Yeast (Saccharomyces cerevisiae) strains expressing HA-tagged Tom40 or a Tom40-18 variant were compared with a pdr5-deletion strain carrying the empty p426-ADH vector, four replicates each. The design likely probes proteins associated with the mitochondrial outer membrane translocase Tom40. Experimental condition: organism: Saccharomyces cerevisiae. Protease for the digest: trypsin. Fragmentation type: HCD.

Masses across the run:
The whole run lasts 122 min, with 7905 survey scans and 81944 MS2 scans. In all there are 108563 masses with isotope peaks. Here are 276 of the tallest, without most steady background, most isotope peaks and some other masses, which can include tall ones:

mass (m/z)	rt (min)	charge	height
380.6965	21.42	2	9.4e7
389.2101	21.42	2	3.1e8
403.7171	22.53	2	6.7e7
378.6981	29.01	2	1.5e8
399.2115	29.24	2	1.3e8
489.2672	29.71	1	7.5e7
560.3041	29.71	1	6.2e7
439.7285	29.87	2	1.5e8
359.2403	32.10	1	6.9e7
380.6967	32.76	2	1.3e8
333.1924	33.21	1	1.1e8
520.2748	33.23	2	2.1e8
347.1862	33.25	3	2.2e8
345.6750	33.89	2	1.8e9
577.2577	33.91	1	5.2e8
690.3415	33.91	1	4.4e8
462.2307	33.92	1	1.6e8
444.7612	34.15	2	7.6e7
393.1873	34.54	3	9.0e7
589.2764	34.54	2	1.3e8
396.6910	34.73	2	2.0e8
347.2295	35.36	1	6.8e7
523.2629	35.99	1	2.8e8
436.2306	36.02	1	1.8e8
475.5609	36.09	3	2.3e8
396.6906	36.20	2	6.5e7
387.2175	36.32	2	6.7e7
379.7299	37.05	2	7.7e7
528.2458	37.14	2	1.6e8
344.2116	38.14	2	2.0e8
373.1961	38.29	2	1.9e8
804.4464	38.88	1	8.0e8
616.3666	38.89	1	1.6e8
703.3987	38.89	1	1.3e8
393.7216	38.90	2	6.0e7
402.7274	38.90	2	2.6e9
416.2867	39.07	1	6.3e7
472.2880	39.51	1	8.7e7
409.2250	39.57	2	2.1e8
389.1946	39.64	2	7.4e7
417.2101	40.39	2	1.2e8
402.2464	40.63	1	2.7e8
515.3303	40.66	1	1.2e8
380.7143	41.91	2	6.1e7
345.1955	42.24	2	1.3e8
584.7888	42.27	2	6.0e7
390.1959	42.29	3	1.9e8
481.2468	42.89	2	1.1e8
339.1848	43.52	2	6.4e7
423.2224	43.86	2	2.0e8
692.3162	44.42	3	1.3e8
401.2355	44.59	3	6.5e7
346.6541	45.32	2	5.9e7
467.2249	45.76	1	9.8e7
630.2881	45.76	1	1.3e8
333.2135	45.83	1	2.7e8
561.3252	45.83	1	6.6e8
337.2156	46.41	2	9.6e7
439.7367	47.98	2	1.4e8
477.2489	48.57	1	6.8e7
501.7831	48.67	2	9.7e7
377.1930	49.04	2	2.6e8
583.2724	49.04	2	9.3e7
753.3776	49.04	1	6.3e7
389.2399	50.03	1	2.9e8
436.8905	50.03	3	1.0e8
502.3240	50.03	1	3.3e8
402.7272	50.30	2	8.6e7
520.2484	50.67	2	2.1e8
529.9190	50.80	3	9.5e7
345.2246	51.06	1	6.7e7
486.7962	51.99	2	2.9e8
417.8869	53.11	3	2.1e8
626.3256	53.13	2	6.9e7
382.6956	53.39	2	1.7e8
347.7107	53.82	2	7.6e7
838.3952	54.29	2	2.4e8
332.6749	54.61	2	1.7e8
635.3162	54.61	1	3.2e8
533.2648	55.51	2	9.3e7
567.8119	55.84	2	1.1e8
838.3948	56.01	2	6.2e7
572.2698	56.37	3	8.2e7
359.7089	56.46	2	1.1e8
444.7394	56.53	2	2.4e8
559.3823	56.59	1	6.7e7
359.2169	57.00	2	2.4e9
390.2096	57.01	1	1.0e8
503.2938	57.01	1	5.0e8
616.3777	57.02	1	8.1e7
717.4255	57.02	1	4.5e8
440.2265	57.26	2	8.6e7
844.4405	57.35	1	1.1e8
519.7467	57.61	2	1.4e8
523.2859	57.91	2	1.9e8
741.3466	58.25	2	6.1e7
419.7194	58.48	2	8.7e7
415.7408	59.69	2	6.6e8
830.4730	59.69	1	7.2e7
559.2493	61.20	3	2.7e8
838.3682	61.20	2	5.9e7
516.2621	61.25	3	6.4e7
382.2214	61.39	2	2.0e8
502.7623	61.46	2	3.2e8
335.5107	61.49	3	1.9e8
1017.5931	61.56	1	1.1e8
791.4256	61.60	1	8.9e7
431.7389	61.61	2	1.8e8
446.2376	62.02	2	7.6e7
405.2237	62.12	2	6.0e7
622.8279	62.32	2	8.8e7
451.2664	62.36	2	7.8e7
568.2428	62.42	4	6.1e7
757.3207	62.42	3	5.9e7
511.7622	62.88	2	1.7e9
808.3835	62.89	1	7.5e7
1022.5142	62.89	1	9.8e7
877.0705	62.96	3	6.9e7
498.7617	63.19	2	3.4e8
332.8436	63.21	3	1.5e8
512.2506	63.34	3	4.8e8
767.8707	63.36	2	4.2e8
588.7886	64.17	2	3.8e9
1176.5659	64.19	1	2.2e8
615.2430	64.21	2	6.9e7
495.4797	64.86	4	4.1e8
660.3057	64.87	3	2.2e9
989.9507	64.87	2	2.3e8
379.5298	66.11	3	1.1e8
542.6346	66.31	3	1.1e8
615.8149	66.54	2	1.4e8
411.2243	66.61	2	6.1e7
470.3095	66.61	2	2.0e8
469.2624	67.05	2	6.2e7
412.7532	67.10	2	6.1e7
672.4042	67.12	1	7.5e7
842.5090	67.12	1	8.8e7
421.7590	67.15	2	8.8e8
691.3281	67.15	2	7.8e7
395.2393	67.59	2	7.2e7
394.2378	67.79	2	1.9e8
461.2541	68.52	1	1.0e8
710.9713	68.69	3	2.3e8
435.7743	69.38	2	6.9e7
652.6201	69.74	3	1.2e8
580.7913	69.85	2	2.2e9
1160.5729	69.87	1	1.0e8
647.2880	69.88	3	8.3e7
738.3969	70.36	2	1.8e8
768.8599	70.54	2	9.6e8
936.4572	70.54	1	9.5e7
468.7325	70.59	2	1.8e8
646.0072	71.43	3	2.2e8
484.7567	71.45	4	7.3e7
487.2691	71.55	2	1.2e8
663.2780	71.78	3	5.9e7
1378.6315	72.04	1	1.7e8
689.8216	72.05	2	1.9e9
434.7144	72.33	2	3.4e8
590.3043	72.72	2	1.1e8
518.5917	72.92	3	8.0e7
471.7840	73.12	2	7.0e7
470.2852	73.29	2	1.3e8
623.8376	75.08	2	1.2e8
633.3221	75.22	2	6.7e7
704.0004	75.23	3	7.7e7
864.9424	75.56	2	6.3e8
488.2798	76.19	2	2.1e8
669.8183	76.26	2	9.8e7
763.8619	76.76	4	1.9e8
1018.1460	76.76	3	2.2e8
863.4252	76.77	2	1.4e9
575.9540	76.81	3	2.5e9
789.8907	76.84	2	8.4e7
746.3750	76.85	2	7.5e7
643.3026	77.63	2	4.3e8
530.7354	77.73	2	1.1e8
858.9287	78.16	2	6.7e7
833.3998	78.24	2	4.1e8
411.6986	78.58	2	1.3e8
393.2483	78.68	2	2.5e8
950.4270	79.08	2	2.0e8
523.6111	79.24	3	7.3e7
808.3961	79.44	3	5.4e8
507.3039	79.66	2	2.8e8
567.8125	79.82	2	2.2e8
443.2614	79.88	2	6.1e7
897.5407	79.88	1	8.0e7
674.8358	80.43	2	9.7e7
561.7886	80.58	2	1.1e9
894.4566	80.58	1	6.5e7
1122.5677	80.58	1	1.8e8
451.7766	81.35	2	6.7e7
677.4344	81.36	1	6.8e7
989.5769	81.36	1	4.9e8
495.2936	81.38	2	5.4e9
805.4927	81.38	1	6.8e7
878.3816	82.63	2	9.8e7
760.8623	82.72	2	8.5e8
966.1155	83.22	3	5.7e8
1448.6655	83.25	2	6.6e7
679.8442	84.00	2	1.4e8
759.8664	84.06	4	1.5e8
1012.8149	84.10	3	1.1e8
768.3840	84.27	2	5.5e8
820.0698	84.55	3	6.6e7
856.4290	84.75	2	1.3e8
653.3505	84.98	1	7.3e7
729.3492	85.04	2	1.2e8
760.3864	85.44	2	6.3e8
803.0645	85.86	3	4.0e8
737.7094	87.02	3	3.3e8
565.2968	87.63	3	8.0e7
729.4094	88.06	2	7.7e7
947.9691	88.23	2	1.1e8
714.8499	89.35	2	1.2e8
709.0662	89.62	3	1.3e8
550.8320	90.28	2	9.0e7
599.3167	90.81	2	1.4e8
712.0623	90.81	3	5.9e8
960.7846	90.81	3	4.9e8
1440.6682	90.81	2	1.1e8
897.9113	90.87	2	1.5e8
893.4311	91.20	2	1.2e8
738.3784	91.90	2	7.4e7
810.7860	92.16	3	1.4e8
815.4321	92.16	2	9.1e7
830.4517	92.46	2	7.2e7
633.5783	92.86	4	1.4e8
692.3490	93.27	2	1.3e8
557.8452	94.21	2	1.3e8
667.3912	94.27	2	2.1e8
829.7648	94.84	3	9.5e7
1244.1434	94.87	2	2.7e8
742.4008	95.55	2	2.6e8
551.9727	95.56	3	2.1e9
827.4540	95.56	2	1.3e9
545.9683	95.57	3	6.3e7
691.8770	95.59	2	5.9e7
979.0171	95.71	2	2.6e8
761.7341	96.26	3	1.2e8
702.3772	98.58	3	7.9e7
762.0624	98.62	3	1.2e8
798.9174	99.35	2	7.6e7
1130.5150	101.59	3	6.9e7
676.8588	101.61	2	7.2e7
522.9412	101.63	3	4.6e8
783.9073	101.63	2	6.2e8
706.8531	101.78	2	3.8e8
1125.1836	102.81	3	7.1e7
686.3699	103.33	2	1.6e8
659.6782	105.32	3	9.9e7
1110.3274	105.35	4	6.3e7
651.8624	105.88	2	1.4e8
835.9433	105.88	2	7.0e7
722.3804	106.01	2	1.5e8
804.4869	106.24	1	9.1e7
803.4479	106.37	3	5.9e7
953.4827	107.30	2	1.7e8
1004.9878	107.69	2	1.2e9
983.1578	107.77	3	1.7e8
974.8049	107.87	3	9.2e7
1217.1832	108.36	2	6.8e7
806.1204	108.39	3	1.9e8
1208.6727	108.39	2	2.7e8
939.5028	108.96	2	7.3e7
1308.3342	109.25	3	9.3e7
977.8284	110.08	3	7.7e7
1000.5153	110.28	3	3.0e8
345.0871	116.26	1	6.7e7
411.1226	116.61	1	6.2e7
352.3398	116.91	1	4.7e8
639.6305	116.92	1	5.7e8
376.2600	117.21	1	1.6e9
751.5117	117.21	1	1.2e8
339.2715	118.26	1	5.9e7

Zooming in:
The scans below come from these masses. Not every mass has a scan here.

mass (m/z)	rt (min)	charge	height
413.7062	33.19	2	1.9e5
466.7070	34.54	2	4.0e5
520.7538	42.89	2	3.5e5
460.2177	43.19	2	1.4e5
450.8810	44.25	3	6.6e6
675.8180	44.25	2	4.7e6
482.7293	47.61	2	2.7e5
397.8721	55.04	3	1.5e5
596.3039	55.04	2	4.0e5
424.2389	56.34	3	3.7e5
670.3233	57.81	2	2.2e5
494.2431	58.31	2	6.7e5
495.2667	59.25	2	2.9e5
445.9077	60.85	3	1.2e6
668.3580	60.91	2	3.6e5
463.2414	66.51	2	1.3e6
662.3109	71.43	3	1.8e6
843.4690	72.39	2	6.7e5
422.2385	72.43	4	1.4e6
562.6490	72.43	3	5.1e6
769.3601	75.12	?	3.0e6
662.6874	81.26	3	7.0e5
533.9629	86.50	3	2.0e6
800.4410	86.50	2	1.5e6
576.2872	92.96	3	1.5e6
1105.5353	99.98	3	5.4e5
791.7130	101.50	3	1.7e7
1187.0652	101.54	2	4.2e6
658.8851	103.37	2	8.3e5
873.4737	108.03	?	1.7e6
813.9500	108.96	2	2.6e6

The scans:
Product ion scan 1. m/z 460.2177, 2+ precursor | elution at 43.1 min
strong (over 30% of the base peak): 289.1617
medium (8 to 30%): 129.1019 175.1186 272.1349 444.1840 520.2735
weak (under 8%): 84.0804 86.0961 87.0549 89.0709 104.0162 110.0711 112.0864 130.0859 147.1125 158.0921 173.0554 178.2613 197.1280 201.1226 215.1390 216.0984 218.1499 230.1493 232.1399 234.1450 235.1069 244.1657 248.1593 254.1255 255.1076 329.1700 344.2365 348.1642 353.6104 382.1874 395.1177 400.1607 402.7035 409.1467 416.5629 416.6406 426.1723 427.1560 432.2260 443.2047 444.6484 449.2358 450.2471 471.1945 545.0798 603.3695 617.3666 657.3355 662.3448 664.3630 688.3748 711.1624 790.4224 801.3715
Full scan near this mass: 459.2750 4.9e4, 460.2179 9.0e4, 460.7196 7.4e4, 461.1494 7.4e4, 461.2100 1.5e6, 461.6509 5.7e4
Marked peaks:
110.0711 → imm H
112.0864 → imm R-NH3
158.0921 → y1-NH3
175.1186 → y1
235.1069 → a2
329.1700 → y5 2+
400.1607 → b3
402.7035 → y6 2+
443.2047 → a4
449.2358 → y3
471.1945 → b4
520.2735 → y4
657.3355 → y5
Proposed peptide: DFHAHHR, probability 95%

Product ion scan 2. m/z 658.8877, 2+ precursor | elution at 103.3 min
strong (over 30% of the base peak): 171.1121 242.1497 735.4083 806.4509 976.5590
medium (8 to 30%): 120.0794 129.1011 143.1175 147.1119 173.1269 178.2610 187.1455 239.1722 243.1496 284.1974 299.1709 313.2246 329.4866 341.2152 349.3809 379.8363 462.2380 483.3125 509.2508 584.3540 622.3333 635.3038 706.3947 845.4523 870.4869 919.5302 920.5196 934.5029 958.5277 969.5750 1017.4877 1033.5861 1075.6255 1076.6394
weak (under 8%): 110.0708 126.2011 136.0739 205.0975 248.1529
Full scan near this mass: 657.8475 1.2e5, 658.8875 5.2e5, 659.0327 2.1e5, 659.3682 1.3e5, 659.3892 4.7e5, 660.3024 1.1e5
Marked peaks:
136.0739 → imm Y
143.1175 → a2
171.1121 → b2
242.1497 → b3
284.1974 → LAV internal
313.2246 → a4
341.2152 → b4
509.2508 → y4
622.3333 → y5
735.4083 → y6
806.4509 → y7
919.5302 → y8
976.5590 → y9
1075.6255 → y10
Proposed peptide: GLAVGLALINYGR, probability 99%

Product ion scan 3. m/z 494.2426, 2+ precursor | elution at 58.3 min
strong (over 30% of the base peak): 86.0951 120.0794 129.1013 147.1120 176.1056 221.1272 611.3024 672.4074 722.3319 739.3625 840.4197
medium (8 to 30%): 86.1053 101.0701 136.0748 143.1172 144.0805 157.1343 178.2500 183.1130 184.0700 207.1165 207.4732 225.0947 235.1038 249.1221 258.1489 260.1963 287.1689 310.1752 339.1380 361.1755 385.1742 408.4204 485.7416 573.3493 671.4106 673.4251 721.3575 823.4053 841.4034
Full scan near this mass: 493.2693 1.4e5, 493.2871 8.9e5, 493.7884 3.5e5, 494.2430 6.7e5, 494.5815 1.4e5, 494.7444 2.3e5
Marked peaks:
101.0701 → imm Q
120.0794 → imm F
129.1013 → y1-H2O
136.0748 → imm Y
147.1120 → y1
221.1272 → a2
249.1221 → b2
310.1752 → y2
361.1755 → y6-H2O 2+
611.3024 → y5
721.3575 → y6-H2O
722.3319 → y6-NH3
739.3625 → y6
840.4197 → y7
Proposed peptide: FTQSDVYK, probability 99%

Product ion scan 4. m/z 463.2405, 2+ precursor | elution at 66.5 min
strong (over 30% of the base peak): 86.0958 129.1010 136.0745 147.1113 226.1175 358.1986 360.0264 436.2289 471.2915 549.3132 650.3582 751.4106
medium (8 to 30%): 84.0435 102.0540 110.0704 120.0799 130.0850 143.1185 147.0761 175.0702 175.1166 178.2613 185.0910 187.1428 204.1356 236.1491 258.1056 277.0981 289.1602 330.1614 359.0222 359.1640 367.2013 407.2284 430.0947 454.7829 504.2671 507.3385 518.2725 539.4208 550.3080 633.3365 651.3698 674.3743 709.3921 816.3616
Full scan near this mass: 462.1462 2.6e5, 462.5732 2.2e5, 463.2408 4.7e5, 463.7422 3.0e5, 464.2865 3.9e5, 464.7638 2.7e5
Marked peaks:
86.0958 → imm L/I
120.0799 → imm F
147.0761 → a2
175.0702 → b2
175.1166 → y1
258.1056 → b3-H2O
289.1602 → y2
367.2013 → y6-H2O 2+
436.2289 → y3
549.3132 → y4
633.3365 → y5-NH3
650.3582 → y5
751.4106 → y6
Proposed peptide: SSTTLFNR, probability 99%

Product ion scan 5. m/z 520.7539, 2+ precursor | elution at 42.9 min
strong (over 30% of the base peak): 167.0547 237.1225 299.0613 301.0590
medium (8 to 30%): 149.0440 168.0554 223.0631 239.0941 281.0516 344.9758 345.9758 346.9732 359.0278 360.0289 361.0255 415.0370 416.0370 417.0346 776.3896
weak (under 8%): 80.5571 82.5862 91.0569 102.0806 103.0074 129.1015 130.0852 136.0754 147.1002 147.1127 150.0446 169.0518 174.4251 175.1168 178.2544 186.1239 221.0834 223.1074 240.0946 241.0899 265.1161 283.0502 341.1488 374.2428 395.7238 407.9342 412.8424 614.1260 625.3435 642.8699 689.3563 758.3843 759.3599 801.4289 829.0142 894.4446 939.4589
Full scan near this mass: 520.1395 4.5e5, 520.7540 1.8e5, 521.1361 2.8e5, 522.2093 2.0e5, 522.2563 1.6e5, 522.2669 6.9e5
Marked peaks:
129.1015 → y1-H2O
130.0852 → y1-NH3
136.0754 → imm Y
147.1127 → y1
237.1225 → a2
265.1161 → b2
374.2428 → y3
689.3563 → y6
758.3843 → y7-H2O
759.3599 → y7-NH3
776.3896 → y7
939.4589 → y8
Proposed peptide: TYSNNSNLK, probability 99%

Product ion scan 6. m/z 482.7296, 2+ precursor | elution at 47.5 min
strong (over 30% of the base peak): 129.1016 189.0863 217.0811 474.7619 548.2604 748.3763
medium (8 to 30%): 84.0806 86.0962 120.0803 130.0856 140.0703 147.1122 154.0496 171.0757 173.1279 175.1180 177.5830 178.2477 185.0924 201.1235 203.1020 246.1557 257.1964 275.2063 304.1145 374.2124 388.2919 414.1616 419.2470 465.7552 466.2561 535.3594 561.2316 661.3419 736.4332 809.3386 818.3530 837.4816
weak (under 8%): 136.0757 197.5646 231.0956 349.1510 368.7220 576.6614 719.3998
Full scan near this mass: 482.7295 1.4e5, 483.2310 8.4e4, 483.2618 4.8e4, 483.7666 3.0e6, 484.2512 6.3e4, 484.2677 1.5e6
Marked peaks:
86.0962 → imm L/I
173.1279 → SL-CO internal
175.1180 → y1
189.0863 → a2
201.1235 → SL internal
217.0811 → b2
246.1557 → y2
304.1145 → b3
374.2124 → y3
548.2604 → y4
661.3419 → y5
748.3763 → y6
Proposed peptide: SESLC[+71.0371]QAR, probability 90%

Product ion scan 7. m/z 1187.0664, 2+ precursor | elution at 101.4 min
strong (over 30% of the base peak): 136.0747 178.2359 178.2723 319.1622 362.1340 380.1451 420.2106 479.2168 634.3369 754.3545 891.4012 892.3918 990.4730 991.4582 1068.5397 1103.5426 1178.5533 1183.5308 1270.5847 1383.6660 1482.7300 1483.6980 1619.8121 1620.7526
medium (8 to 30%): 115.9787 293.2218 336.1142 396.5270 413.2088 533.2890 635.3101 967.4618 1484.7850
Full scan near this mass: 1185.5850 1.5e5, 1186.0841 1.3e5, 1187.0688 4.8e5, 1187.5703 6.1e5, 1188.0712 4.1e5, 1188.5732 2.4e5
Marked peaks:
136.0747 → imm Y
319.1622 → y3
362.1340 → b3-H2O
380.1451 → b3
420.2106 → y4
479.2168 → b4
533.2890 → y5
634.3369 → y6
754.3545 → b6
891.4012 → b7
967.4618 → y9
990.4730 → b8
1068.5397 → y10
1103.5426 → b9
1178.5533 → prec-NH3 2+
1183.5308 → y11
1270.5847 → y12
1383.6660 → y13
1482.7300 → y14
1619.8121 → y15
Proposed peptide: DTYVQFHVLSDTGFETLTGDK, probability 99%

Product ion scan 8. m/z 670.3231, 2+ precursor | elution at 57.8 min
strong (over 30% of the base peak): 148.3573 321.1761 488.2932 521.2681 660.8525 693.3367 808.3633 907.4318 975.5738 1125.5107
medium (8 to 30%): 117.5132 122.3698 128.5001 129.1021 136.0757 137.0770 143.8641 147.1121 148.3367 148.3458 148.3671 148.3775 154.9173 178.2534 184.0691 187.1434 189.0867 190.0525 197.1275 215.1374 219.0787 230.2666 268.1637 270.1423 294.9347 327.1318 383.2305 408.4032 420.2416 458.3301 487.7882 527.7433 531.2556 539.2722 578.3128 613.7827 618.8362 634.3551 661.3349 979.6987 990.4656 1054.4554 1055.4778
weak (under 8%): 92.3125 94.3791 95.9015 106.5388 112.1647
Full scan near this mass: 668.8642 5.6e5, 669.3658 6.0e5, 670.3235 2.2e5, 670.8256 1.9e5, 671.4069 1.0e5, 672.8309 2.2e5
Marked peaks:
129.1021 → y1-H2O
147.1121 → y1
187.1434 → a2
197.1275 → b2-H2O
215.1374 → b2
268.1637 → b3-H2O
321.1761 → y3
420.2416 → y4
527.7433 → y10 2+
578.3128 → y6
613.7827 → y12 2+
693.3367 → y7
808.3633 → y8
907.4318 → y9
990.4656 → y10-CH4SO
1054.4554 → y10
1125.5107 → y11
Proposed peptide: LTAM[Oxidation]VDDSAVSSK, probability 99%

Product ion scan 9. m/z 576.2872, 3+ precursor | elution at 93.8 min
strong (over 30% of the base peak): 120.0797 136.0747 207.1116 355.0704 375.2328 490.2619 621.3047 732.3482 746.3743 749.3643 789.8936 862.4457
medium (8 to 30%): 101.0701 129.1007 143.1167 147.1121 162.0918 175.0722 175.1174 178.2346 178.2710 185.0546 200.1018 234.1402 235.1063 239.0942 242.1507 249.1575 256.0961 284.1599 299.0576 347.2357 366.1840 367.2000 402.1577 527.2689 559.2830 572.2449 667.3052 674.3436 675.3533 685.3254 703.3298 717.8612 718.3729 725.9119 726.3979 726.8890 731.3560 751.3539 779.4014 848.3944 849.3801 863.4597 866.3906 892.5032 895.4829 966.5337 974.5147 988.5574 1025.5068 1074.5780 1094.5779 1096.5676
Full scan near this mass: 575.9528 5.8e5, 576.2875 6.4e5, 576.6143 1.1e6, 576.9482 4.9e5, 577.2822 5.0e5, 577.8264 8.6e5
Marked peaks: none made
Proposed peptide: not identified

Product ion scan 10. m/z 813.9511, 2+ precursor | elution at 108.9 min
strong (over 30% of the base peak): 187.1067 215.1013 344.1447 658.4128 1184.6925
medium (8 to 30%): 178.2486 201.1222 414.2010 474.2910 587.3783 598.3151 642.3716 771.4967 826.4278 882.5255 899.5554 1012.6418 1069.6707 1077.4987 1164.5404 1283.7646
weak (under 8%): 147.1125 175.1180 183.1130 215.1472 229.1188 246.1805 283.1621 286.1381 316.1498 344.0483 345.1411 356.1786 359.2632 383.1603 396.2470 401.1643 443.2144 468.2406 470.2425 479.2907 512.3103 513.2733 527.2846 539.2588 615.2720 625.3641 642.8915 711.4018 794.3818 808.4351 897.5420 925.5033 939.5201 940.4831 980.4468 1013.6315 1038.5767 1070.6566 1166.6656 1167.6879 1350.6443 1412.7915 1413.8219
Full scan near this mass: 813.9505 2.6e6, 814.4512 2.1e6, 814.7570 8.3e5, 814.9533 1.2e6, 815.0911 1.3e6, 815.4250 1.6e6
Marked peaks:
147.1125 → y1
187.1067 → a2
201.1222 → VE-CO internal
215.1013 → b2
229.1188 → VE internal
246.1805 → y2
286.1381 → N[Deamidated]GL internal
316.1498 → a3
344.1447 → b3
359.2632 → y3
401.1643 → EVN[Deamidated]G internal
414.2010 → N[Deamidated]GLQ internal
443.2144 → b4
474.2910 → y4
587.3783 → y5
615.2720 → b6
642.3716 → y12 2+
658.4128 → y6
771.4967 → y7
882.5255 → y8-NH3
899.5554 → y8
1012.6418 → y9
1069.6707 → y10
1166.6656 → y11-H2O
1184.6925 → y11
1283.7646 → y12
1412.7915 → y13
Proposed peptide: DVEVN[Deamidated]GLQIALDLVK, probability 99%

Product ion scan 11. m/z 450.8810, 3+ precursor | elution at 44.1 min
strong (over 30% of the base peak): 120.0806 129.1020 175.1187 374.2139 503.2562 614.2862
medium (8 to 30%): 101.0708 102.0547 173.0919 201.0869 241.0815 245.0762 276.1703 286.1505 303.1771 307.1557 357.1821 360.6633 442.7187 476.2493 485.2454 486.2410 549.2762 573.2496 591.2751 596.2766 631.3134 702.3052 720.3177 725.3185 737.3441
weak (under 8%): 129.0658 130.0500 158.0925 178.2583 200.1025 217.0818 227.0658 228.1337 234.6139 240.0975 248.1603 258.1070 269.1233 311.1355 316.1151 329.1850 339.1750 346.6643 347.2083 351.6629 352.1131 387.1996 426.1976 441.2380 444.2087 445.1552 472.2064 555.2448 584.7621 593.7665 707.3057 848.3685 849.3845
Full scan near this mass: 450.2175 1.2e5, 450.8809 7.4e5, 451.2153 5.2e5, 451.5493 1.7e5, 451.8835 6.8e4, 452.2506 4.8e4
Marked peaks:
101.0708 → imm Q
102.0547 → imm E
120.0806 → imm F
158.0925 → y1-NH3
173.0919 → AE-CO internal
175.1187 → y1
200.1025 → AQ internal
201.0869 → AE internal
217.0818 → ED-CO internal
227.0658 → ED-H2O internal
240.0975 → EQ-H2O internal
245.0762 → ED internal
258.1070 → EQ internal
276.1703 → b2
286.1505 → y2-NH3
303.1771 → y2
307.1557 → y5-H2O 2+
316.1151 → AED internal
347.2083 → b3
360.6633 → b6 2+
374.2139 → y3
444.2087 → KAED internal
445.1552 → AEDE internal
476.2493 → b4
485.2454 → y4-H2O
503.2562 → y4
591.2751 → b5
593.7665 → y10-NH3 2+
614.2862 → y5-NH3
631.3134 → y5
702.3052 → b6-H2O
720.3177 → b6
848.3685 → b7
Proposed peptide: FKAEDEQEAQR, probability 95%

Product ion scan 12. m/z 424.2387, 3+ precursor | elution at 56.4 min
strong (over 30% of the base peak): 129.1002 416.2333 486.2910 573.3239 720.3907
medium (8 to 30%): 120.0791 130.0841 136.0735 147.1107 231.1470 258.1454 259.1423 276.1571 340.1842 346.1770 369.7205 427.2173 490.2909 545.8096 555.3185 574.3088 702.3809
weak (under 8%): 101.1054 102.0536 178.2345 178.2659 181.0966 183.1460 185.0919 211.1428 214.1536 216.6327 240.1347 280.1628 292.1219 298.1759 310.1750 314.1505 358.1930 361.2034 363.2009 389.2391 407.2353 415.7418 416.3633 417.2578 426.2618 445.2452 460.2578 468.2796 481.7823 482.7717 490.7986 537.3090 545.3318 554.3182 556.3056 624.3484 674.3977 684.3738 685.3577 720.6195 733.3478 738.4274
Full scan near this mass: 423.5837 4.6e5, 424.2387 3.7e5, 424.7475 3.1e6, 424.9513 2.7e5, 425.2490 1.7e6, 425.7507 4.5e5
Marked peaks: none made
Proposed peptide: not identified

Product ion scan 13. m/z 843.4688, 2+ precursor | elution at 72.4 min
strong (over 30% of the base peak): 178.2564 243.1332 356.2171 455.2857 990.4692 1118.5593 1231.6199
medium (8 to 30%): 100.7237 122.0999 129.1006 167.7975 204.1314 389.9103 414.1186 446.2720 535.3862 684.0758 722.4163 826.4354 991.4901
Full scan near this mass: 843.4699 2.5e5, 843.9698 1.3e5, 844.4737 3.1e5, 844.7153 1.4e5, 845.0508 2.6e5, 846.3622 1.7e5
Marked peaks:
129.1006 → y1-H2O
204.1314 → y2
243.1332 → b2
356.2171 → b3
455.2857 → b4
990.4692 → y9
1118.5593 → y10
Proposed peptide: LEIVLKGDEKDLEGK, probability 90%

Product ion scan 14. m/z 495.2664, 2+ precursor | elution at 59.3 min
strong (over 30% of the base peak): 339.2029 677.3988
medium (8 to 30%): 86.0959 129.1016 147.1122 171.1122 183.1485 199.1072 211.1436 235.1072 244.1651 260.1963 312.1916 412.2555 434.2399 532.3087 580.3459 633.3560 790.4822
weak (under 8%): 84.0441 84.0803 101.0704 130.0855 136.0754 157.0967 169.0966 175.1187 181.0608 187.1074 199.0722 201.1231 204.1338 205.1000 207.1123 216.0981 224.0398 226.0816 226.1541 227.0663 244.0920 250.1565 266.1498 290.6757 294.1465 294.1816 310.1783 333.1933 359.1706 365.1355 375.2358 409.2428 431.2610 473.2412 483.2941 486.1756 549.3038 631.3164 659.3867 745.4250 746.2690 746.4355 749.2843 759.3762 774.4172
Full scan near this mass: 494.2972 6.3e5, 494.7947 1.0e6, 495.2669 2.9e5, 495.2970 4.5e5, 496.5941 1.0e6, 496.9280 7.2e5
Marked peaks:
84.0441 → imm E-H2O
84.0803 → imm K-NH3
86.0959 → imm L/I
129.1016 → y1-H2O
130.0855 → y1-NH3
147.1122 → y1
187.1074 → y2-NH3
204.1338 → y2
216.0981 → a2
226.0816 → b2-H2O
227.0663 → b2-NH3
244.0920 → b2
431.2610 → y4
532.3087 → y5
633.3560 → y6
746.4355 → y7
Proposed peptide: ENLTTNIGK, probability 99%

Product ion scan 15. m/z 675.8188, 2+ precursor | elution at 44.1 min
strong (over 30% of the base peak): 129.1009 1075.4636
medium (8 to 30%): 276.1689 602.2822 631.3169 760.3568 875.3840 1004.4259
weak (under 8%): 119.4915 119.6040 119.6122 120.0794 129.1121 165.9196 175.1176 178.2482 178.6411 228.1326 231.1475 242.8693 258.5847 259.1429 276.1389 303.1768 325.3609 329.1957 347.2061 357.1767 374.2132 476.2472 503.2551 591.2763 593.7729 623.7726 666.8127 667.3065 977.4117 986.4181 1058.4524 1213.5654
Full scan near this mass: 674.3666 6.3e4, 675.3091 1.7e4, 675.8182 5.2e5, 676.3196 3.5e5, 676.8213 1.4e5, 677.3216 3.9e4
The same neutral mass as scan 11, in a different charge state and at about the same time. Shared peaks include scan 11's b3, b4, b5, y1, y2, y3, y4 and y5.
Marked peaks:
120.0794 → imm F
129.1121 → imm R
175.1176 → y1
259.1429 → b2-NH3
276.1689 → b2
303.1768 → y2
329.1957 → b3-H2O
347.2061 → b3
374.2132 → y3
476.2472 → b4
503.2551 → y4
591.2763 → b5
593.7729 → y10-NH3 2+
602.2822 → y10 2+
631.3169 → y5
666.8127 → prec-H2O 2+
667.3065 → prec-NH3 2+
760.3568 → y6
875.3840 → y7
977.4117 → b8
986.4181 → y8-H2O
1004.4259 → y8
1075.4636 → y9
Proposed peptide: FKAEDEQEAQR, probability 99%

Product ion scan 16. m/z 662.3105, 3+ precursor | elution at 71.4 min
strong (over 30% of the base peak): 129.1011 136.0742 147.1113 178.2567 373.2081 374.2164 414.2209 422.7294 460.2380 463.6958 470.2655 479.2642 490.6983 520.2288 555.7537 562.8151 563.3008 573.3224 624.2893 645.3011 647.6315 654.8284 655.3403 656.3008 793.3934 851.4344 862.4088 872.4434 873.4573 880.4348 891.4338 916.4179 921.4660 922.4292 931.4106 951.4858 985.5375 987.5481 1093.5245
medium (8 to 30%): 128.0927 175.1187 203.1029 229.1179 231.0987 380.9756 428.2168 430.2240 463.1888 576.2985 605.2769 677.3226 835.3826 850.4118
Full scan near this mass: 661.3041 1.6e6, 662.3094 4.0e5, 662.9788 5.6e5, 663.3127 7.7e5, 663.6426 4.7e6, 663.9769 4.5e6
Marked peaks: none made
Proposed peptide: unidentified

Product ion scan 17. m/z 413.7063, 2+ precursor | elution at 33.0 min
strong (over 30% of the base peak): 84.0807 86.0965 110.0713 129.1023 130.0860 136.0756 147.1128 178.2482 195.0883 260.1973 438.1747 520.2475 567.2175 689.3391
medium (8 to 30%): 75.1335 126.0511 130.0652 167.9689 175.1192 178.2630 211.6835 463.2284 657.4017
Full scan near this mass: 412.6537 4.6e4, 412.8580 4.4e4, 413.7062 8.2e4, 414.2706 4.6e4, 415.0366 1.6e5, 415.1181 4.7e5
Marked peaks:
84.0807 → imm K-NH3
86.0965 → imm L/I
110.0713 → imm H
129.1023 → y1-H2O
130.0860 → y1-NH3
147.1128 → y1
195.0883 → b2
260.1973 → y2
438.1747 → b5
567.2175 → b6
Proposed peptide: HGGADEIK, probability 90%

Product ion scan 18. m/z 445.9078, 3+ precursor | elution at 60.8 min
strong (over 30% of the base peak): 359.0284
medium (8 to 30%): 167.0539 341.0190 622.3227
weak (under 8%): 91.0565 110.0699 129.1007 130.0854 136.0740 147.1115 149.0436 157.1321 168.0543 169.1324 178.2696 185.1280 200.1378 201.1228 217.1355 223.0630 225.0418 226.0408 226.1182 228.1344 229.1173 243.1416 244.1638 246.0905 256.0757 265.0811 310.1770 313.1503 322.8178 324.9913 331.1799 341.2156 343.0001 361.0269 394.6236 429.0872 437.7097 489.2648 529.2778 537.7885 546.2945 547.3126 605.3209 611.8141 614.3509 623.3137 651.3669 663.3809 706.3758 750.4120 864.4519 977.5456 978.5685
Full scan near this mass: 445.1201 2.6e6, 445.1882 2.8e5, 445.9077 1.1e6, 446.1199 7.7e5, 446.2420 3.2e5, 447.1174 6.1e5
Marked peaks:
129.1007 → y1-H2O
130.0854 → y1-NH3
136.0740 → imm Y
147.1115 → y1
217.1355 → a2
310.1770 → y2
331.1799 → a3
489.2648 → y8 2+
537.7885 → y9-NH3 2+
546.2945 → y9 2+
611.8141 → y10 2+
622.3227 → y5
750.4120 → y6
864.4519 → y7
977.5456 → y8
Proposed peptide: IMNLNKPSQYK, probability 99%

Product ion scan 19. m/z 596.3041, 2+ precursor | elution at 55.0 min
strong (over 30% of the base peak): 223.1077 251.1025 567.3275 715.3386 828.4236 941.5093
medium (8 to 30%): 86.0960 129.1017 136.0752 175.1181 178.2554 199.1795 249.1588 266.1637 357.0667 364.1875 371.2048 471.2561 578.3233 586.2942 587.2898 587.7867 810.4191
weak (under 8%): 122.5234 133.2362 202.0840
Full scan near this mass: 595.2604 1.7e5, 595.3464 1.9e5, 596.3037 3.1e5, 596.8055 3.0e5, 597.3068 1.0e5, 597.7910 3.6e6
Marked peaks:
86.0960 → imm L/I
129.1017 → y1-H2O
136.0752 → imm Y
223.1077 → a2
251.1025 → b2
266.1637 → y2-H2O
364.1875 → b3
371.2048 → y3
471.2561 → y8 2+
586.2942 → y5
587.7867 → prec-NH3 2+
715.3386 → y6
810.4191 → y7-H2O
828.4236 → y7
941.5093 → y8
Proposed peptide: SYIIENTSHK, probability 99%

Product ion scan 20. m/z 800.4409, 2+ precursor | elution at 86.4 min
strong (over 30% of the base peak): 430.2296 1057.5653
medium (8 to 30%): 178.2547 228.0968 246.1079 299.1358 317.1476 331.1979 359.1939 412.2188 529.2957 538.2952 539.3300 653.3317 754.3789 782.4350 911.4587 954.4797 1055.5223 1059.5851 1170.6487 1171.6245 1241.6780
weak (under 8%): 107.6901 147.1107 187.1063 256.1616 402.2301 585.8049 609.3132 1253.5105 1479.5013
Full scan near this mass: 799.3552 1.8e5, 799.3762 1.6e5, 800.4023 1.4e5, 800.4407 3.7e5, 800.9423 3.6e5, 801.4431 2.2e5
Marked peaks:
147.1107 → y1
228.0968 → b3-H2O
246.1079 → b3
331.1979 → a4
359.1939 → b4
412.2188 → b5-H2O
430.2296 → b5
529.2957 → y9 2+
609.3132 → y5
1057.5653 → y9
1170.6487 → y10
1241.6780 → y11
Proposed peptide: SSAIAIPTHLYGLEK, probability 90%

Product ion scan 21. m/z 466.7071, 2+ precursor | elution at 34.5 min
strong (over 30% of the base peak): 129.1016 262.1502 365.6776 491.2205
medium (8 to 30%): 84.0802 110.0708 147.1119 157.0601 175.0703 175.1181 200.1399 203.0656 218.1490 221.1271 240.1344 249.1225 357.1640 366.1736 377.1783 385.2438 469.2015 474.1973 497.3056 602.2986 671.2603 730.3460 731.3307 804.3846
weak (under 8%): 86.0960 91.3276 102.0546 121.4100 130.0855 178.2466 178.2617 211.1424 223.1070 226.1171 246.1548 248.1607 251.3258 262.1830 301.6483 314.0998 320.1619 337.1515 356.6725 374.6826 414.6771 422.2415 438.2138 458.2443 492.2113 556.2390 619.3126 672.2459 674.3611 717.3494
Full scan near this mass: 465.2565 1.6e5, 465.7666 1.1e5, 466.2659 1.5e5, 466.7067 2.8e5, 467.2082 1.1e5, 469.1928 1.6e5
Marked peaks:
84.0802 → imm K-NH3
175.0703 → a2
175.1181 → y1
203.0656 → b2
240.1344 → E[Dehydrated]K internal
262.1502 → y2
301.6483 → y5-NH3 2+
314.0998 → b3
356.6725 → y6-H2O 2+
357.1640 → y6-NH3 2+
365.6776 → y6 2+
377.1783 → y3
414.6771 → y7-NH3 2+
469.2015 → DE[Dehydrated]KN internal
474.1973 → y4-NH3
491.2205 → y4
556.2390 → b5
619.3126 → y5
671.2603 → b6
730.3460 → y6
Proposed peptide: SDE[Dehydrated]KNDSR, probability 90%

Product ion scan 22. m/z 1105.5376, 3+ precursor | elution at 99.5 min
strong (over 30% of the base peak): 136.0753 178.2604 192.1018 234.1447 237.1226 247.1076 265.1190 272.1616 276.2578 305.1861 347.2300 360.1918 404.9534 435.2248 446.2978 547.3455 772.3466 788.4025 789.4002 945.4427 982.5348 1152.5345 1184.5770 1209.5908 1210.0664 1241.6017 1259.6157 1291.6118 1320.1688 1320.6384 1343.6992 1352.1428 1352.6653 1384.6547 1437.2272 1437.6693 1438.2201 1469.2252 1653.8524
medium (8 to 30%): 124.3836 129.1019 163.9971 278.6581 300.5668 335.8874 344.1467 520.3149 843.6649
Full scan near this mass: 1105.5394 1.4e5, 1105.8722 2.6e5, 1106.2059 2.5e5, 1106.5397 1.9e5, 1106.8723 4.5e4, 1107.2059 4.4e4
Marked peaks:
129.1019 → y1-H2O
136.0753 → imm Y
234.1447 → y2
237.1226 → a2
247.1076 → b2-H2O
265.1190 → b2
272.1616 → TIG internal
347.2300 → y3
360.1918 → b3-H2O
435.2248 → b4
446.2978 → y4
547.3455 → y5
1259.6157 → y22-CH4SO 2+
1291.6118 → y22 2+
Proposed peptide: YTIGLGQTNM[Oxidation]SFVNDREDIYSM[Oxidation]SLTVLSK, probability 90%

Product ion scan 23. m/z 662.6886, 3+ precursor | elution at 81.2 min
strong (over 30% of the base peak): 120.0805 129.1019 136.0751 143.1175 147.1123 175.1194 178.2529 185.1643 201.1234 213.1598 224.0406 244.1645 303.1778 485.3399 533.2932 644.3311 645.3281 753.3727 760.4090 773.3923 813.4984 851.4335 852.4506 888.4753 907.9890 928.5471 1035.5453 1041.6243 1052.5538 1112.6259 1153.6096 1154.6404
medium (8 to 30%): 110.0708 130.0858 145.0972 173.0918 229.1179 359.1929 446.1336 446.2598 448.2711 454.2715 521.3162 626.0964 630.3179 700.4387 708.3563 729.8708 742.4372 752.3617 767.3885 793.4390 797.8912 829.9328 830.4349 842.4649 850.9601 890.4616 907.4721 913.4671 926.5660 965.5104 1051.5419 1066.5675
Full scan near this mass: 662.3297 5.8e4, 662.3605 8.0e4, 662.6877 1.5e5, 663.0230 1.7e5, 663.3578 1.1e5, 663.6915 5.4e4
Marked peaks:
129.1019 → y1-H2O
130.0858 → y1-NH3
145.0972 → a2
147.1123 → y1
173.0918 → b2
485.3399 → y4
521.3162 → y9 2+
700.4387 → y6
793.4390 → y14 2+
907.4721 → y16 2+
928.5471 → y8
1041.6243 → y9
Proposed peptide: ATNNNDTTILDLNTPLKK, probability 90%

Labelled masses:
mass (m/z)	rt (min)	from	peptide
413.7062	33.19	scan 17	HGGADEIK
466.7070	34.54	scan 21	SDE[Dehydrated]KNDSR
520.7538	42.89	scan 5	TYSNNSNLK
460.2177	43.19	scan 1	DFHAHHR
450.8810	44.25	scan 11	FKAEDEQEAQR
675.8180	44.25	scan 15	FKAEDEQEAQR
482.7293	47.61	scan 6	SESLC[+71.0371]QAR
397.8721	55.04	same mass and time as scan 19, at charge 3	SYIIENTSHK
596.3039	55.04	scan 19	SYIIENTSHK
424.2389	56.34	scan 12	unknown
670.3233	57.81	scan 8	LTAM[Oxidation]VDDSAVSSK
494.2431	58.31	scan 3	FTQSDVYK
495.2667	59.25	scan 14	ENLTTNIGK
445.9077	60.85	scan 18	IMNLNKPSQYK
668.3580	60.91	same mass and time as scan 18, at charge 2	IMNLNKPSQYK
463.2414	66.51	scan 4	SSTTLFNR
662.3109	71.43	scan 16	unknown
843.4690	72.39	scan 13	LEIVLKGDEKDLEGK
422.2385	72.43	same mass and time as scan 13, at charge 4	LEIVLKGDEKDLEGK
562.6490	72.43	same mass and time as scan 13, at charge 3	LEIVLKGDEKDLEGK
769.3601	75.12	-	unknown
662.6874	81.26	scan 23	ATNNNDTTILDLNTPLKK
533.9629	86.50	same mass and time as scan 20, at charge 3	SSAIAIPTHLYGLEK
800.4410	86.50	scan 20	SSAIAIPTHLYGLEK
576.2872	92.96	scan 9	unknown
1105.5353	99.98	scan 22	YTIGLGQTNM[Oxidation]SFVNDREDIYSM[Oxidation]SLTVLSK
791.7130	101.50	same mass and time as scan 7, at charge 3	DTYVQFHVLSDTGFETLTGDK
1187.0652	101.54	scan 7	DTYVQFHVLSDTGFETLTGDK
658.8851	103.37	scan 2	GLAVGLALINYGR
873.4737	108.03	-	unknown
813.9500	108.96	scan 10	DVEVN[Deamidated]GLQIALDLVK